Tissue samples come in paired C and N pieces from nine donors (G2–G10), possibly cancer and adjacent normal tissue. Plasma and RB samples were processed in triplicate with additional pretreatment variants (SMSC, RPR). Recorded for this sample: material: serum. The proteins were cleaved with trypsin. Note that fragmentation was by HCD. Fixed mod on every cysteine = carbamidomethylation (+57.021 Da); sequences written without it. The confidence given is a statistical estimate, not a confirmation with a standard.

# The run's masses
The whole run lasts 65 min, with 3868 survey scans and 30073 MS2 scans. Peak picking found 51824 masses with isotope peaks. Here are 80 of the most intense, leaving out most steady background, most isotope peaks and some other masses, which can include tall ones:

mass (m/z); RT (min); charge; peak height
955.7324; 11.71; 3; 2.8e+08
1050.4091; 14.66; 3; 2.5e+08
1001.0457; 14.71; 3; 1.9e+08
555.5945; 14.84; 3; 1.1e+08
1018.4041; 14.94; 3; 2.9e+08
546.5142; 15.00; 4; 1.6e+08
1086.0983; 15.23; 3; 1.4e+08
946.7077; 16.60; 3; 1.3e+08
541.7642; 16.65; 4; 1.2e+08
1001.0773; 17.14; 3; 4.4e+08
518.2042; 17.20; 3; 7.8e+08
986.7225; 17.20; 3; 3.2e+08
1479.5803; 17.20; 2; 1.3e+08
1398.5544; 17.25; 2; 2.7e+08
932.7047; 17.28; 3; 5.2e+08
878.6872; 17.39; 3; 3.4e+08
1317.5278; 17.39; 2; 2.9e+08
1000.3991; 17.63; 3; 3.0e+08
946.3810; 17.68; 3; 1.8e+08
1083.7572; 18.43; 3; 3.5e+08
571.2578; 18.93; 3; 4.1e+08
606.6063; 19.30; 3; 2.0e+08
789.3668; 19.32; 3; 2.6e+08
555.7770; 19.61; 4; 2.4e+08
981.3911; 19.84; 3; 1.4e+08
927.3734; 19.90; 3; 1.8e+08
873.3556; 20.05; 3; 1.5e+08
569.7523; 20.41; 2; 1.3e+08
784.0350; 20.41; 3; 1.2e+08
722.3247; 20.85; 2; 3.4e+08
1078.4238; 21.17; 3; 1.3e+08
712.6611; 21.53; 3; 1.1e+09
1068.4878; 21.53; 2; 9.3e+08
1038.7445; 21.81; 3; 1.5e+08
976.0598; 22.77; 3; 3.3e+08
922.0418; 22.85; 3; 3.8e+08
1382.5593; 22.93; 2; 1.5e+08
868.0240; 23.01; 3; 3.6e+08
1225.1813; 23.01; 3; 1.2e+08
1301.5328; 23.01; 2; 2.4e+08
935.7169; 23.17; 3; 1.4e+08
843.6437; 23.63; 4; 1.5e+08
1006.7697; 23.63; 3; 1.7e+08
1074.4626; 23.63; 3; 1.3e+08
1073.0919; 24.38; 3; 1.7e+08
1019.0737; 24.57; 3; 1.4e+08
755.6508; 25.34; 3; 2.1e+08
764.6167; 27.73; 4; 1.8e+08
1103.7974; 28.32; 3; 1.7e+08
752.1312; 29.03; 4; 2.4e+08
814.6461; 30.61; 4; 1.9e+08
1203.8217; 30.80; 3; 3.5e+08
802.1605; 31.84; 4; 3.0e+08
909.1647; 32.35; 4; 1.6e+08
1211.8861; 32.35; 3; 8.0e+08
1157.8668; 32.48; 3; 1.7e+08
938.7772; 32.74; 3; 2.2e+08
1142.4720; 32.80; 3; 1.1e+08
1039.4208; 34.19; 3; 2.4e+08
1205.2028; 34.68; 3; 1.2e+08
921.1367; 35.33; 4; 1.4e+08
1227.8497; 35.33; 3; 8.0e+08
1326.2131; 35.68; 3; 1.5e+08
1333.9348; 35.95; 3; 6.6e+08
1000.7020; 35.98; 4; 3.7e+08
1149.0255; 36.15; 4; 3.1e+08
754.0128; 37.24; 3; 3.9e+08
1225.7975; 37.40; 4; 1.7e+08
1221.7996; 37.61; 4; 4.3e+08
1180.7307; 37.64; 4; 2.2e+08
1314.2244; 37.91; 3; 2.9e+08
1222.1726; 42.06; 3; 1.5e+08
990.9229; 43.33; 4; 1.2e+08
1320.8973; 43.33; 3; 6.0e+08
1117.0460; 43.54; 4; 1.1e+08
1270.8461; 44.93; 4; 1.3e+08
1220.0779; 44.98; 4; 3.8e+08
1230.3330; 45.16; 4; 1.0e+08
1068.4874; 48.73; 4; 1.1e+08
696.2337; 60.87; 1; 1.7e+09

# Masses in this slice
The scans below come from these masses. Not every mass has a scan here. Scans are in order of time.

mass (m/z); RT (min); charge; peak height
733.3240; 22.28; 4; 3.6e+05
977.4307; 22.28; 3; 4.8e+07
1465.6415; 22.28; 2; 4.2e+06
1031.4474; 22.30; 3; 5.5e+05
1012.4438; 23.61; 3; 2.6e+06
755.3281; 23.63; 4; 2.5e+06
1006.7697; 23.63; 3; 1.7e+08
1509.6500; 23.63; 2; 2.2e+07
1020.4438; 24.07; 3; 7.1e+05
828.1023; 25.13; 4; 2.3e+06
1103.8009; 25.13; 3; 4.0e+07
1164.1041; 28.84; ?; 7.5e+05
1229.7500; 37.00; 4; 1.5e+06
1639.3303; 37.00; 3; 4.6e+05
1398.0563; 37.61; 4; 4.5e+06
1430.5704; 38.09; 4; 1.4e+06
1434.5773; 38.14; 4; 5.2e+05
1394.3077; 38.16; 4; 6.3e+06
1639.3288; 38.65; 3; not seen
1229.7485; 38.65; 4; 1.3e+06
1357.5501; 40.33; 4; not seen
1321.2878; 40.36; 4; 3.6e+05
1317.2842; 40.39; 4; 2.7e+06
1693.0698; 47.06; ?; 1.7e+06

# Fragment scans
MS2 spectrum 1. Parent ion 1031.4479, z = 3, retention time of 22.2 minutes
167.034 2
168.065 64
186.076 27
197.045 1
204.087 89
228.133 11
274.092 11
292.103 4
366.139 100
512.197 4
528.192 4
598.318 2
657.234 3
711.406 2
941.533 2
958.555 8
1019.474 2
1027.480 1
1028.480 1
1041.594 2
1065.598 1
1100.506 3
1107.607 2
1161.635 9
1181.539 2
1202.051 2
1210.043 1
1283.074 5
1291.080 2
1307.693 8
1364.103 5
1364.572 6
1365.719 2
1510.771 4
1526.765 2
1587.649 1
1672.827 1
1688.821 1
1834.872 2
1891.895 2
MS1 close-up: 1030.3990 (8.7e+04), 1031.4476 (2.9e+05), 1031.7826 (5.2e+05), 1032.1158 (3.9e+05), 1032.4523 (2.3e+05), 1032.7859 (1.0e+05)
Identified fragments: b6 = 598.32, b7 = 711.41, HexNAc-2H2O = 168.07, HexNAc-H2O = 186.08, HexNAc = 204.09, HexHexNAc = 366.14, HexHexNAcFuc = 512.20, Hex2HexNAc = 528.19, Y0 = 958.56, Y1 = 1161.64, Y1+Fuc = 1307.69, Y2+Fuc = 1510.77, Y3 = 1526.77, Y4 = 1688.82, internal NI = 228.13
Best candidate: TPLTANITK, glycosylated (about 2134 Da of glycan, composition uncertain) (90%)

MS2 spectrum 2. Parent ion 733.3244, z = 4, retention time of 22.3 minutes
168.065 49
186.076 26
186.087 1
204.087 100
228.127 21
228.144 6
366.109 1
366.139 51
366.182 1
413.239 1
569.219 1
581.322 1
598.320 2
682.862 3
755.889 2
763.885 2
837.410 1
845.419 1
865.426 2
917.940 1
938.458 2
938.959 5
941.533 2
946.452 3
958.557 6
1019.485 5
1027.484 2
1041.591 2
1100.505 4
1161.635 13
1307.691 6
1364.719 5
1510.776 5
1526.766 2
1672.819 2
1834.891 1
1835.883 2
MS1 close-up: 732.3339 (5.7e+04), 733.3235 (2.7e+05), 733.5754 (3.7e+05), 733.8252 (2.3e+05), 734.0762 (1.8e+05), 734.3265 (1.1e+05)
Identified fragments: b4 = 413.24, b6 = 598.32, HexNAc-2H2O = 168.07, HexNAc-H2O = 186.08, HexNAc = 204.09, HexHexNAc = 366.14, Y1 2+ = 581.32, Y2 2+ = 682.86, Y2+Fuc 2+ = 755.89, Y3 2+ = 763.89, Y0 = 958.56, Y1 = 1161.64, Y1+Fuc = 1307.69, Y2 = 1364.72, Y2+Fuc = 1510.78, Y3 = 1526.77, internal AN = 186.09
Best candidate: TPLTAN[Glycan:HexNAc5Hex5Fuc1]ITK (90%)

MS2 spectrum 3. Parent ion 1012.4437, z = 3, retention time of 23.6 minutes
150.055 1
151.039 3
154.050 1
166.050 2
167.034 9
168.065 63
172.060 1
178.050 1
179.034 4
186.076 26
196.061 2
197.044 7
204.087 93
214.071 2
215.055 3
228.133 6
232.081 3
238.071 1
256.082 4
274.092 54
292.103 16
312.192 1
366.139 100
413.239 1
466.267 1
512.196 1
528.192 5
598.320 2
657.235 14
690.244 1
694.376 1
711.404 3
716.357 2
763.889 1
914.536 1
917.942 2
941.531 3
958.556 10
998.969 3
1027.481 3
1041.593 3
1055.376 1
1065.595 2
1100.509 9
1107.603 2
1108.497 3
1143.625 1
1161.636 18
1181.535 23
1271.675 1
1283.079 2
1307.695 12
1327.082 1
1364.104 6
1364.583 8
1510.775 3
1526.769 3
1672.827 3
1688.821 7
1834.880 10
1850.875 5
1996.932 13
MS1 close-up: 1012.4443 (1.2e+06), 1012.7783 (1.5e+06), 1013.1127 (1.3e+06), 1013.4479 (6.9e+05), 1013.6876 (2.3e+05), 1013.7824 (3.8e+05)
Identified fragments: b3 = 312.19, b4 = 413.24, b6 = 598.32, b7 = 711.40, b5-H2O = 466.27, b7-NH3 = 694.38, HexNAc-2H2O = 168.07, HexNAc-H2O = 186.08, HexNAc = 204.09, HexHexNAc = 366.14, HexHexNAcFuc = 512.20, Hex2HexNAc = 528.19, Y3 2+ = 763.89, Y0 = 958.56, Y1 = 1161.64, Y1+Fuc = 1307.70, Y2+Fuc = 1510.78, Y3 = 1526.77, Y4 = 1688.82, Y5 = 1850.88, internal NI = 228.13
Best candidate: TPLTANITK carrying about 2077 Da of N-glycan of unsettled composition (90%)

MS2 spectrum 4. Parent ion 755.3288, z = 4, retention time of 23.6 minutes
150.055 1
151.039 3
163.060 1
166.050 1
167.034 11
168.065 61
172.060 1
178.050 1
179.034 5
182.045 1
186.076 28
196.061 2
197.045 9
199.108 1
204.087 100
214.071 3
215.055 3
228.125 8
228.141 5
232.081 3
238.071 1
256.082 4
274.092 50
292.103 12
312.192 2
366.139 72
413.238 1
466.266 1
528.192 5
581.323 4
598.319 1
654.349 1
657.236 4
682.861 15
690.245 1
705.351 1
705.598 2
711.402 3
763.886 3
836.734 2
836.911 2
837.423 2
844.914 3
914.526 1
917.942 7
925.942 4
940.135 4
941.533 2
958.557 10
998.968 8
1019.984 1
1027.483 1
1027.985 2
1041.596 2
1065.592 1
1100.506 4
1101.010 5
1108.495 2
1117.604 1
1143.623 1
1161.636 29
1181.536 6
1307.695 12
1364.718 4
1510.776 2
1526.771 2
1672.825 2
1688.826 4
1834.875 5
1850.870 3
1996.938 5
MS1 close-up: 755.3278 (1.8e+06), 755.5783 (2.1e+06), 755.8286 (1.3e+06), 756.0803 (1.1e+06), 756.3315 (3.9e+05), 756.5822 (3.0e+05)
Identified fragments: b2 = 199.11, b3 = 312.19, b4 = 413.24, b6 = 598.32, b7 = 711.40, b5-H2O = 466.27, HexNAc-2H2O = 168.07, HexNAc-H2O = 186.08, HexNAc = 204.09, NeuAc-H2O = 274.09, NeuAc = 292.10, HexHexNAc = 366.14, Hex2HexNAc = 528.19, Y1 2+ = 581.32, Y1+Fuc 2+ = 654.35, HexHexNAcNeuAc = 657.24, Y2 2+ = 682.86, Y3 2+ = 763.89, Y4 2+ = 844.91, Y5 2+ = 925.94, Y0 = 958.56, Y1 = 1161.64, Y1+Fuc = 1307.70, Y2 = 1364.72, Y2+Fuc = 1510.78, Y3 = 1526.77, Y4 = 1688.83, Y5 = 1850.87
Best candidate: TPLTAN[Glycan:HexNAc4Hex5Fuc1NeuAc1]ITK (90%)

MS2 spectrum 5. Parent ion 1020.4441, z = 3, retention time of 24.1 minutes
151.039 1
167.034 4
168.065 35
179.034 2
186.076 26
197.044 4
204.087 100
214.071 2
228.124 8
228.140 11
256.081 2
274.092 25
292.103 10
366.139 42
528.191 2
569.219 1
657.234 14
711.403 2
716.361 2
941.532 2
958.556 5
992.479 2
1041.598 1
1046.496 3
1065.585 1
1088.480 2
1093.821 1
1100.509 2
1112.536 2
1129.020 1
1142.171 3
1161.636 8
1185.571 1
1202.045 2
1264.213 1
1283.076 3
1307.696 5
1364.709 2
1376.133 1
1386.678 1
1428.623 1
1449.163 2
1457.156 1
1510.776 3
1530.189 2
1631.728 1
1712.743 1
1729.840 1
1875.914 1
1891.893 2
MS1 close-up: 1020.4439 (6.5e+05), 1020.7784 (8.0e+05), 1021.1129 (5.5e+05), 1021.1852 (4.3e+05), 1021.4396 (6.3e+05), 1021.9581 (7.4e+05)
Identified fragments: nothing assigned
Best candidate: none found

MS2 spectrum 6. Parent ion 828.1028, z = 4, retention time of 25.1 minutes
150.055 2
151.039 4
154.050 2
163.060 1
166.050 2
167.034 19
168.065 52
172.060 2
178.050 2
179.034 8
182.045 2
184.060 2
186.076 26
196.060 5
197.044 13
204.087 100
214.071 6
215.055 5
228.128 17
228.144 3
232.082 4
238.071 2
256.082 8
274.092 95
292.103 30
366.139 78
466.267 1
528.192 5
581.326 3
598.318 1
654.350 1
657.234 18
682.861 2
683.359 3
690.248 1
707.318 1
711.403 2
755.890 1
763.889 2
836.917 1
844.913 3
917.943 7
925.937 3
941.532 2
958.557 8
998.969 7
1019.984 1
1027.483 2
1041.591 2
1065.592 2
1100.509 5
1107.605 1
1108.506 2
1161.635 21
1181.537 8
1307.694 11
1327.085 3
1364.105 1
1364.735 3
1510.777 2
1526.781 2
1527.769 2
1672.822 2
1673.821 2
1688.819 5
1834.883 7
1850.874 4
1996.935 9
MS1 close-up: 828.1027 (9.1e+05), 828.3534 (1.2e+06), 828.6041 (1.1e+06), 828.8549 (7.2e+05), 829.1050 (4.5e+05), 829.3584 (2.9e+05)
Identified fragments: b6 = 598.32, b7 = 711.40, b5-H2O = 466.27, HexNAc-2H2O = 168.07, HexNAc-H2O = 186.08, HexNAc = 204.09, NeuAc-H2O = 274.09, NeuAc = 292.10, HexHexNAc = 366.14, Hex2HexNAc = 528.19, Y1 2+ = 581.33, Y1+Fuc 2+ = 654.35, HexHexNAcNeuAc = 657.23, Y2 2+ = 682.86, Y2+Fuc 2+ = 755.89, Y3 2+ = 763.89, Y4 2+ = 844.91, Y5 2+ = 925.94, Y0 = 958.56, Y1 = 1161.64, Y1+Fuc = 1307.69, Y2 = 1364.74, Y2+Fuc = 1510.78, Y3 = 1526.78, Y4 = 1688.82, Y5 = 1850.87, Y2 2+ isotope = 683.36
Best candidate: TPLTAN[Glycan:HexNAc4Hex5Fuc1NeuAc2]ITK (90%)

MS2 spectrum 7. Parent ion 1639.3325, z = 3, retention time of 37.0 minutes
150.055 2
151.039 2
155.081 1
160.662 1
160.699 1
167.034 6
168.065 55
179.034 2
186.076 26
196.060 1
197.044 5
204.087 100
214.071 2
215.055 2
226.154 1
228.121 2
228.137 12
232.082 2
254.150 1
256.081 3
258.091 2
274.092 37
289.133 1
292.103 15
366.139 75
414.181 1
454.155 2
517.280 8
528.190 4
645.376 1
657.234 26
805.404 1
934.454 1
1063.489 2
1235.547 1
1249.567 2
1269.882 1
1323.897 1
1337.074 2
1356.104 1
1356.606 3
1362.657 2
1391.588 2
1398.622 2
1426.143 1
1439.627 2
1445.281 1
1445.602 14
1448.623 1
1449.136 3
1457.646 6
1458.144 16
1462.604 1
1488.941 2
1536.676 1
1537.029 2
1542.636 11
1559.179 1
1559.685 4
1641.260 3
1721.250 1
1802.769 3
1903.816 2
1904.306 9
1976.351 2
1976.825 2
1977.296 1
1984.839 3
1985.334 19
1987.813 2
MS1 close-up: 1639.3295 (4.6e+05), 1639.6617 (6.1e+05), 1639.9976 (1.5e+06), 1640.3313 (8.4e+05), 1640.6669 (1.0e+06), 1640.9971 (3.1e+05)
Identified fragments: y4 = 517.28, y5 = 645.38, y6 = 805.40, y7 = 934.45, y8 = 1063.49, y9 = 1249.57, y10 = 1362.66, b13-NH3 = 1445.60, HexNAc-2H2O = 168.07, HexNAc-H2O = 186.08, HexNAc = 204.09, NeuAc-H2O = 274.09, NeuAc = 292.10, HexHexNAc = 366.14, Hex2HexNAc = 528.19, HexHexNAcNeuAc = 657.23, Y0 2+ = 1356.10, Y1 2+ = 1457.65, Y2 2+ = 1559.18, Y4 2+ = 1721.25, internal PG = 155.08, internal KP = 226.15, internal PGV = 254.15, internal PC = 258.09, internal CK = 289.13, internal PGVC = 414.18, Y0 2+ isotope = 1356.61, Y1 2+ isotope = 1458.14, Y2 2+ isotope = 1559.69
Best candidate: ELPGVCN[Glycan:HexNAc4Hex5NeuAc2]ETM[Oxidation]MALWEECKPCLK (90%)

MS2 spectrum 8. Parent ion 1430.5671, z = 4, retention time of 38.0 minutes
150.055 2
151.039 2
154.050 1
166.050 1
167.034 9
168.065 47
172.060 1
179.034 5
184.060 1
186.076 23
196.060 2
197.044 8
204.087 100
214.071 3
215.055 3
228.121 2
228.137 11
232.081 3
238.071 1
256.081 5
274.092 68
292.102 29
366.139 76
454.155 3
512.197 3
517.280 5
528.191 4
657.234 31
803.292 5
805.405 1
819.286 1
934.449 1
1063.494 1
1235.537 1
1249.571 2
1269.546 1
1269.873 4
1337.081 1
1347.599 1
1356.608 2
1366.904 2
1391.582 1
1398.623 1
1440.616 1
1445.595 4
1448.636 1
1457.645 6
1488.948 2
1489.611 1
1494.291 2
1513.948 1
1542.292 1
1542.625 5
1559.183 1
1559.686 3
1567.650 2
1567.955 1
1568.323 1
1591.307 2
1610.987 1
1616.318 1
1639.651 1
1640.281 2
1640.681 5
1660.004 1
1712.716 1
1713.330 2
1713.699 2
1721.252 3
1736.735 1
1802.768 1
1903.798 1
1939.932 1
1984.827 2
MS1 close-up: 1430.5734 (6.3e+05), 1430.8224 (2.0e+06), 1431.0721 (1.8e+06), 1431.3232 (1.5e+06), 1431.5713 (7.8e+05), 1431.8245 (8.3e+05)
Identified fragments: y4 = 517.28, y6 = 805.41, y7 = 934.45, y8 = 1063.49, y9 = 1249.57, HexNAc-2H2O = 168.07, HexNAc-H2O = 186.08, HexNAc = 204.09, NeuAc-H2O = 274.09, NeuAc = 292.10, HexHexNAc = 366.14, HexHexNAcFuc = 512.20, Hex2HexNAc = 528.19, HexHexNAcNeuAc = 657.23, Y1 2+ = 1457.65, Y2 2+ = 1559.18, Y4 2+ = 1721.25, Y2 2+ isotope = 1559.69
Best candidate: ELPGVCN[Glycan:HexNAc5Hex6Fuc1NeuAc3]ETM[Oxidation]MALWEECKPCLK at M+1 (90%)

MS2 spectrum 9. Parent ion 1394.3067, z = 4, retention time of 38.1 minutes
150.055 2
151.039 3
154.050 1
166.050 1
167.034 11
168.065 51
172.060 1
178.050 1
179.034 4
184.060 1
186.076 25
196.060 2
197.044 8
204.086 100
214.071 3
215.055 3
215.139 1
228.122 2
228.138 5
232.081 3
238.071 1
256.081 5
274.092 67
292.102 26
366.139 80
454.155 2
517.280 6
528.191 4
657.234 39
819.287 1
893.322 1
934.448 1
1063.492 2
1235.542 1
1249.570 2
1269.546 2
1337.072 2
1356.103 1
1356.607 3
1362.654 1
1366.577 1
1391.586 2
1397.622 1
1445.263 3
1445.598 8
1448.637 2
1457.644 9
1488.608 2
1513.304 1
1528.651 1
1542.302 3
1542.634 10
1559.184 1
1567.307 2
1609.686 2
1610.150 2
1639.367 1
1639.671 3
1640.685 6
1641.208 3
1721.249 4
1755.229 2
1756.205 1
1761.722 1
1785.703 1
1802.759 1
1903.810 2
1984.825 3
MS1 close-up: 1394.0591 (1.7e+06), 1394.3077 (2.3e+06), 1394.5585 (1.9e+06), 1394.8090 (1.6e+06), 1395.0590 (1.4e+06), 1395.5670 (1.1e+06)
Identified fragments: y4 = 517.28, y7 = 934.45, y8 = 1063.49, y9 = 1249.57, y10 = 1362.65, b13-NH3 = 1445.60, a2 = 215.14, HexNAc-2H2O = 168.07, HexNAc-H2O = 186.08, HexNAc = 204.09, NeuAc-H2O = 274.09, NeuAc = 292.10, HexHexNAc = 366.14, Hex2HexNAc = 528.19, HexHexNAcNeuAc = 657.23, Y0 2+ = 1356.10, Y1 2+ = 1457.64, Y2 2+ = 1559.18, Y4 2+ = 1721.25, Y0 2+ isotope = 1356.61
Best candidate: ELPGVCN[Glycan:HexNAc5Hex6NeuAc3]ETM[Oxidation]MALWEECKPCLK at M+2 (90%)

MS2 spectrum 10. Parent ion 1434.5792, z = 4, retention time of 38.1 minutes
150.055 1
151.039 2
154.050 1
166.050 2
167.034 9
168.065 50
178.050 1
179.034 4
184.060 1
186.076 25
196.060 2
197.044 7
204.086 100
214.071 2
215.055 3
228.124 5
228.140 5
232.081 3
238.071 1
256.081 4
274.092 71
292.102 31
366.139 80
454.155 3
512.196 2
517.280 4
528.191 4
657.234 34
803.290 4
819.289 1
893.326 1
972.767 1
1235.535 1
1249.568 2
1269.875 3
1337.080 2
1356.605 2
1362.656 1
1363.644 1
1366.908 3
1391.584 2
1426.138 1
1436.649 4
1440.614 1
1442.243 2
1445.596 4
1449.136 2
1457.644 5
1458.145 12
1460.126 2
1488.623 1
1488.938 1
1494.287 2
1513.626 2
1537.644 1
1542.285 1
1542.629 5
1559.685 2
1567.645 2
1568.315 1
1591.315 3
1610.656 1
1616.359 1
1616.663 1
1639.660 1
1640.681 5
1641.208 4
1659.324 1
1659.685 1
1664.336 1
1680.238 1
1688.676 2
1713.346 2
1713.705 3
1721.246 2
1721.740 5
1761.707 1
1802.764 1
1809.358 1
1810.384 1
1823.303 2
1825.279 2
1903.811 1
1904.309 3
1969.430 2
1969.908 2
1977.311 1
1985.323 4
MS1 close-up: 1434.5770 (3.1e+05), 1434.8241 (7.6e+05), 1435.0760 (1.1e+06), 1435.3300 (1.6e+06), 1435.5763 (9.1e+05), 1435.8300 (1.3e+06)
Identified fragments: nothing assigned
Best candidate: no peptide assigned

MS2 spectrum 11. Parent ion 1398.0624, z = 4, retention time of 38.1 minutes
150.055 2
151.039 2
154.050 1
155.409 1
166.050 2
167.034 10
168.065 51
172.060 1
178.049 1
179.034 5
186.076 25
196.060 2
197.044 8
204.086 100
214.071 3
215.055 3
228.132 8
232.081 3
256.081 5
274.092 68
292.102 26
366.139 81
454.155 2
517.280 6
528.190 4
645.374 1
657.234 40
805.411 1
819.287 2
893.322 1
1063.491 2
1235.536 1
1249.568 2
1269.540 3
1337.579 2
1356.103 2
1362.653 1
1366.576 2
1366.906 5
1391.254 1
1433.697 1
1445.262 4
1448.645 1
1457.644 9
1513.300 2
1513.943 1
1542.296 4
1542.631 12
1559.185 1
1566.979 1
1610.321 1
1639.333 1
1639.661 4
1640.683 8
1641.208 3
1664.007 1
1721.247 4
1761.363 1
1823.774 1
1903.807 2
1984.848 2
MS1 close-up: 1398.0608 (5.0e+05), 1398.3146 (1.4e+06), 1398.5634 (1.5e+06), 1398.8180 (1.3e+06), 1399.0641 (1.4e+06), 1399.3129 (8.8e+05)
Identified fragments: y4 = 517.28, y5 = 645.37, y6 = 805.41, y8 = 1063.49, y9 = 1249.57, y10 = 1362.65, y11 = 1433.70, HexNAc-2H2O = 168.07, HexNAc-H2O = 186.08, HexNAc = 204.09, NeuAc-H2O = 274.09, NeuAc = 292.10, HexHexNAc = 366.14, Hex2HexNAc = 528.19, HexHexNAcNeuAc = 657.23, Y0 2+ = 1356.10, Y1 2+ = 1457.64, Y2 2+ = 1559.19, Y4 2+ = 1721.25
Best candidate: ELPGVCNETM[Oxidation]MALWEECKPCLK, glycosylated (about 2878 Da of glycan, composition uncertain) (90%)

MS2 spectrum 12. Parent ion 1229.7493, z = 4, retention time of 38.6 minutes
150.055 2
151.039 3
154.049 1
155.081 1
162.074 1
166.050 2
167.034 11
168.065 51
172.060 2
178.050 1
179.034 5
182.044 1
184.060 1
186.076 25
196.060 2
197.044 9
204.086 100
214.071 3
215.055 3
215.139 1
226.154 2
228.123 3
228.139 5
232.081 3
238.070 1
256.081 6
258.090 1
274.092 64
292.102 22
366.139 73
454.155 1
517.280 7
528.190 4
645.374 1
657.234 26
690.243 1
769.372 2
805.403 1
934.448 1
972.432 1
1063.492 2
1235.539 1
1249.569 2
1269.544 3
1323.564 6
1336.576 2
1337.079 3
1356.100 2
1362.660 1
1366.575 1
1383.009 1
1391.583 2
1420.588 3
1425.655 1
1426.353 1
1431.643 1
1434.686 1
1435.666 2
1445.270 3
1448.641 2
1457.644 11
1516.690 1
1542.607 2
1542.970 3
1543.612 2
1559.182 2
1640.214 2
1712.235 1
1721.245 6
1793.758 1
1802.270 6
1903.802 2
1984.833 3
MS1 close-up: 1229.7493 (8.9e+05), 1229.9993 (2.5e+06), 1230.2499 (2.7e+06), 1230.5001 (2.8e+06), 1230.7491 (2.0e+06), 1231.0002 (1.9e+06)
Identified fragments: y4 = 517.28, y5 = 645.37, y6 = 805.40, y7 = 934.45, y8 = 1063.49, y9 = 1249.57, y10 = 1362.66, a2 = 215.14, HexNAc-2H2O = 168.07, HexNAc-H2O = 186.08, HexNAc = 204.09, NeuAc-H2O = 274.09, NeuAc = 292.10, HexHexNAc = 366.14, Hex2HexNAc = 528.19, HexHexNAcNeuAc = 657.23, Y0 2+ = 1356.10, Y1 2+ = 1457.64, Y2 2+ = 1559.18, Y3 2+ = 1640.21, Y4 2+ = 1721.25, Y5 2+ = 1802.27, internal PG = 155.08, internal KP = 226.15, internal PC = 258.09
Best candidate: ELPGVCN[Glycan:HexNAc4Hex5NeuAc2]ETMM[Oxidation]ALWEECKPCLK (90%)

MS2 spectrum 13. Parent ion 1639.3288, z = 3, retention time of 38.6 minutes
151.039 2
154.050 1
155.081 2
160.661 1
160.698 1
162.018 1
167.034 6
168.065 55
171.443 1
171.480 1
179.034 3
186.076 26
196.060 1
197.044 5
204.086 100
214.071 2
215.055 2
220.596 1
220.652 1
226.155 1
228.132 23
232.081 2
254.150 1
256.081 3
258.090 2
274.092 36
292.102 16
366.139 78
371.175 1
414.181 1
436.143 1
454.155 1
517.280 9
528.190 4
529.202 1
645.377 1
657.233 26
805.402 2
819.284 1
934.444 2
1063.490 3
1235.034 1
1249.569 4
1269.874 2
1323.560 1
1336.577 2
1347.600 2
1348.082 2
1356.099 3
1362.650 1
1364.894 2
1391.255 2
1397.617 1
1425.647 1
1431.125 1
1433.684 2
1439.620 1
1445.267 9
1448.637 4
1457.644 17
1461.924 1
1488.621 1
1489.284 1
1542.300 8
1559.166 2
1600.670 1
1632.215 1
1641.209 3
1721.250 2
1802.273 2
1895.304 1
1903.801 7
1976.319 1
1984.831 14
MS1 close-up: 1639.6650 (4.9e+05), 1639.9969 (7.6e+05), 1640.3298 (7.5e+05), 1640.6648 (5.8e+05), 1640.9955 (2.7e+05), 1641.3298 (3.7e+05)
Identified fragments: y4 = 517.28, y5 = 645.38, y6 = 805.40, y7 = 934.44, y8 = 1063.49, y9 = 1249.57, y10 = 1362.65, y11 = 1433.68, y20 2+ = 1235.03, HexNAc-2H2O = 168.07, HexNAc-H2O = 186.08, HexNAc = 204.09, NeuAc-H2O = 274.09, NeuAc = 292.10, HexHexNAc = 366.14, Hex2HexNAc = 528.19, HexHexNAcNeuAc = 657.23, Y0 2+ = 1356.10, Y1 2+ = 1457.64, Y2 2+ = 1559.17, Y4 2+ = 1721.25, Y5 2+ = 1802.27, internal PG = 155.08, internal KP = 226.16, internal PGV = 254.15, internal PC = 258.09, internal PCL = 371.18, internal PGVC = 414.18
Best candidate: ELPGVCN[Glycan:HexNAc4Hex5NeuAc2]ETMM[Oxidation]ALWEECKPCLK (90%)

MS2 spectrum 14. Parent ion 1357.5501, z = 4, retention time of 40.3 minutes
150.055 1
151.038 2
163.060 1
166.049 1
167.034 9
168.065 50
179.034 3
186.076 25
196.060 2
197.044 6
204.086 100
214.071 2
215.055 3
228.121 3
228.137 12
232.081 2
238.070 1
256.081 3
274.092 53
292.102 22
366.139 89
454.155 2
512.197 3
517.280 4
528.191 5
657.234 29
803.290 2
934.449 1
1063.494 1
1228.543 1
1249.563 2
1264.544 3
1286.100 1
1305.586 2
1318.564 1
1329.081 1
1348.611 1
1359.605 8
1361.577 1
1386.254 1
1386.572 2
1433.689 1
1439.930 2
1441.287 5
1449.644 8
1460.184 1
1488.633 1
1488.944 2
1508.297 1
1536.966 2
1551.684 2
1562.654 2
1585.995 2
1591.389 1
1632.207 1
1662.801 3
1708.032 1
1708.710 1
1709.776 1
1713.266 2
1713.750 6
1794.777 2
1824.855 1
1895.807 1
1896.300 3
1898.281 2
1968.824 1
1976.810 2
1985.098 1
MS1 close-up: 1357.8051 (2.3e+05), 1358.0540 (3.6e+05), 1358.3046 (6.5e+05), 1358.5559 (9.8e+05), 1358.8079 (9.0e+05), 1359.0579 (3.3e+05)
Identified fragments: y4 = 517.28, y7 = 934.45, y8 = 1063.49, y9 = 1249.56, y11 = 1433.69, HexNAc-2H2O = 168.07, HexNAc-H2O = 186.08, HexNAc = 204.09, NeuAc-H2O = 274.09, NeuAc = 292.10, HexHexNAc = 366.14, Hex2HexNAc = 528.19, HexHexNAcNeuAc = 657.23, Y1 2+ = 1449.64, Y3 2+ = 1632.21
Best candidate: ELPGVCNETMMALWEECKPCLK carrying about 2732 Da of N-glycan of unsettled composition (90%)

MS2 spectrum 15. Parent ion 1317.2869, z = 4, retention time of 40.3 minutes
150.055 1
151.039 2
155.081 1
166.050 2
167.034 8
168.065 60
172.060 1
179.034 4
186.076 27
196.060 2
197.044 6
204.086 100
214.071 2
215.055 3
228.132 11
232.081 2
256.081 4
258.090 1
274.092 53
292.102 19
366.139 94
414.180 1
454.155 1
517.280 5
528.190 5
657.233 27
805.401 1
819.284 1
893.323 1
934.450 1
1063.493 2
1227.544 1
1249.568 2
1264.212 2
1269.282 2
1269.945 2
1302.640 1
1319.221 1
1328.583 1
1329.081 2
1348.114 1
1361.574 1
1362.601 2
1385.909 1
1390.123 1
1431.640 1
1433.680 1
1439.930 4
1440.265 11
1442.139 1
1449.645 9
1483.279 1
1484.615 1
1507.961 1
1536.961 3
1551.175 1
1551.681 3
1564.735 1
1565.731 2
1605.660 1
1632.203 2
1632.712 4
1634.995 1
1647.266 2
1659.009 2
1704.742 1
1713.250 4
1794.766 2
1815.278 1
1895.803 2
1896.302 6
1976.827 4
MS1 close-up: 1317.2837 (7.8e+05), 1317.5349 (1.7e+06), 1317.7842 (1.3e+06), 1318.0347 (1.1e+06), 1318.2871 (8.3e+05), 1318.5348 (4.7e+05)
Identified fragments: y4 = 517.28, y6 = 805.40, y7 = 934.45, y8 = 1063.49, y9 = 1249.57, y11 = 1433.68, y12 = 1564.74, b14 = 1632.71, HexNAc-2H2O = 168.07, HexNAc-H2O = 186.08, HexNAc = 204.09, NeuAc-H2O = 274.09, NeuAc = 292.10, HexHexNAc = 366.14, Hex2HexNAc = 528.19, HexHexNAcNeuAc = 657.23, Y0 2+ = 1348.11, Y1 2+ = 1449.65, Y2 2+ = 1551.18, Y3 2+ = 1632.20, Y4 2+ = 1713.25, internal PG = 155.08, internal PC = 258.09, internal PGVC = 414.18, Y2 2+ isotope = 1551.68, y12 isotope = 1565.73
Best candidate: ELPGVCN[Glycan:HexNAc5Hex6NeuAc2]ETMMALWEECKPCLK at M+1 (90%)

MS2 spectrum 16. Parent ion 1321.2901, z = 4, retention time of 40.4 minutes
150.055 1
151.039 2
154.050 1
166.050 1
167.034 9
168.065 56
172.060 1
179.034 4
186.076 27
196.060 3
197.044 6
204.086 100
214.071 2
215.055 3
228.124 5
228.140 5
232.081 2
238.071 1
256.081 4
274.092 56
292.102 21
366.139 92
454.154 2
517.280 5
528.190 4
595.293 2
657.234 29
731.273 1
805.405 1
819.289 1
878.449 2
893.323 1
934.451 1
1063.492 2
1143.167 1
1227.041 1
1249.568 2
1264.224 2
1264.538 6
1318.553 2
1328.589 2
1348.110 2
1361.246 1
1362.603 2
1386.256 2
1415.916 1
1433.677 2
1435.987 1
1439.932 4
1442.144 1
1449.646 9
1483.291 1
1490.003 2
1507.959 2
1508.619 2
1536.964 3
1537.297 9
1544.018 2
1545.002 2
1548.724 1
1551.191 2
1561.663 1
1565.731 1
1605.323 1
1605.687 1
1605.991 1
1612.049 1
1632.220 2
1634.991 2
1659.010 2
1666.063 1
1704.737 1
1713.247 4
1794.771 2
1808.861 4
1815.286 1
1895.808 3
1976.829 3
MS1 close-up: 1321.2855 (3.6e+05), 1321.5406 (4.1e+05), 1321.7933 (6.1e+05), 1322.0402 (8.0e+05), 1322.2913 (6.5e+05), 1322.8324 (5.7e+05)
Identified fragments: y4 = 517.28, y6 = 805.41, y7 = 934.45, y8 = 1063.49, y9 = 1249.57, y11 = 1433.68, y20 2+ = 1227.04, HexNAc-2H2O = 168.07, HexNAc-H2O = 186.08, HexNAc = 204.09, NeuAc-H2O = 274.09, NeuAc = 292.10, HexHexNAc = 366.14, Hex2HexNAc = 528.19, HexHexNAcNeuAc = 657.23, Y0 2+ = 1348.11, Y1 2+ = 1449.65, Y2 2+ = 1551.19, Y3 2+ = 1632.22, Y4 2+ = 1713.25
Best candidate: ELPGVCNETMMALWEECKPCLK carrying about 2587 Da of N-glycan of unsettled composition (90%)

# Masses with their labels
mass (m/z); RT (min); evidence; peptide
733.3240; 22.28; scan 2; TPLTAN[Glycan:HexNAc5Hex5Fuc1]ITK
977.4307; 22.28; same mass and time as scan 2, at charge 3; TPLTAN[Glycan:HexNAc5Hex5Fuc1]ITK
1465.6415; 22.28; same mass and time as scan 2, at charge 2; TPLTAN[Glycan:HexNAc5Hex5Fuc1]ITK
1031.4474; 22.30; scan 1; TPLTANITK carrying about 2134 Da of N-glycan of unsettled composition
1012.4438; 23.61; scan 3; TPLTANITK carrying about 2077 Da of N-glycan of unsettled composition
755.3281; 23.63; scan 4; TPLTAN[Glycan:HexNAc4Hex5Fuc1NeuAc1]ITK
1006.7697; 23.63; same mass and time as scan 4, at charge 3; TPLTAN[Glycan:HexNAc4Hex5Fuc1NeuAc1]ITK
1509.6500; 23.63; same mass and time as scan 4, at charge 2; TPLTAN[Glycan:HexNAc4Hex5Fuc1NeuAc1]ITK
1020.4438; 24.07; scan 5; not assigned
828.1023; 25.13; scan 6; TPLTAN[Glycan:HexNAc4Hex5Fuc1NeuAc2]ITK
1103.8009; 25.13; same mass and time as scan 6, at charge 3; TPLTAN[Glycan:HexNAc4Hex5Fuc1NeuAc2]ITK
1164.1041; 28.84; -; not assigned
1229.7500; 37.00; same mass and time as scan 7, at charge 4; ELPGVCN[Glycan:HexNAc4Hex5NeuAc2]ETM[Oxidation]MALWEECKPCLK
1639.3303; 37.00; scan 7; ELPGVCN[Glycan:HexNAc4Hex5NeuAc2]ETM[Oxidation]MALWEECKPCLK
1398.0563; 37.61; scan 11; ELPGVCNETM[Oxidation]MALWEECKPCLK with an N-glycan of about 2878 Da, composition not settled
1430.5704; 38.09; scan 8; ELPGVCN[Glycan:HexNAc5Hex6Fuc1NeuAc3]ETM[Oxidation]MALWEECKPCLK at M+1
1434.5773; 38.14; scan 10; not assigned
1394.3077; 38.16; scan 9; ELPGVCN[Glycan:HexNAc5Hex6NeuAc3]ETM[Oxidation]MALWEECKPCLK at M+2
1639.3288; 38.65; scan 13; ELPGVCN[Glycan:HexNAc4Hex5NeuAc2]ETMM[Oxidation]ALWEECKPCLK
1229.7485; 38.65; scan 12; ELPGVCN[Glycan:HexNAc4Hex5NeuAc2]ETMM[Oxidation]ALWEECKPCLK
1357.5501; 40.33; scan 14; ELPGVCNETMMALWEECKPCLK carrying about 2732 Da of N-glycan of unsettled composition
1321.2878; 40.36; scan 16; ELPGVCNETMMALWEECKPCLK plus an N-glycan near 2587 Da; its composition is open
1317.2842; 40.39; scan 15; ELPGVCN[Glycan:HexNAc5Hex6NeuAc2]ETMMALWEECKPCLK at M+1
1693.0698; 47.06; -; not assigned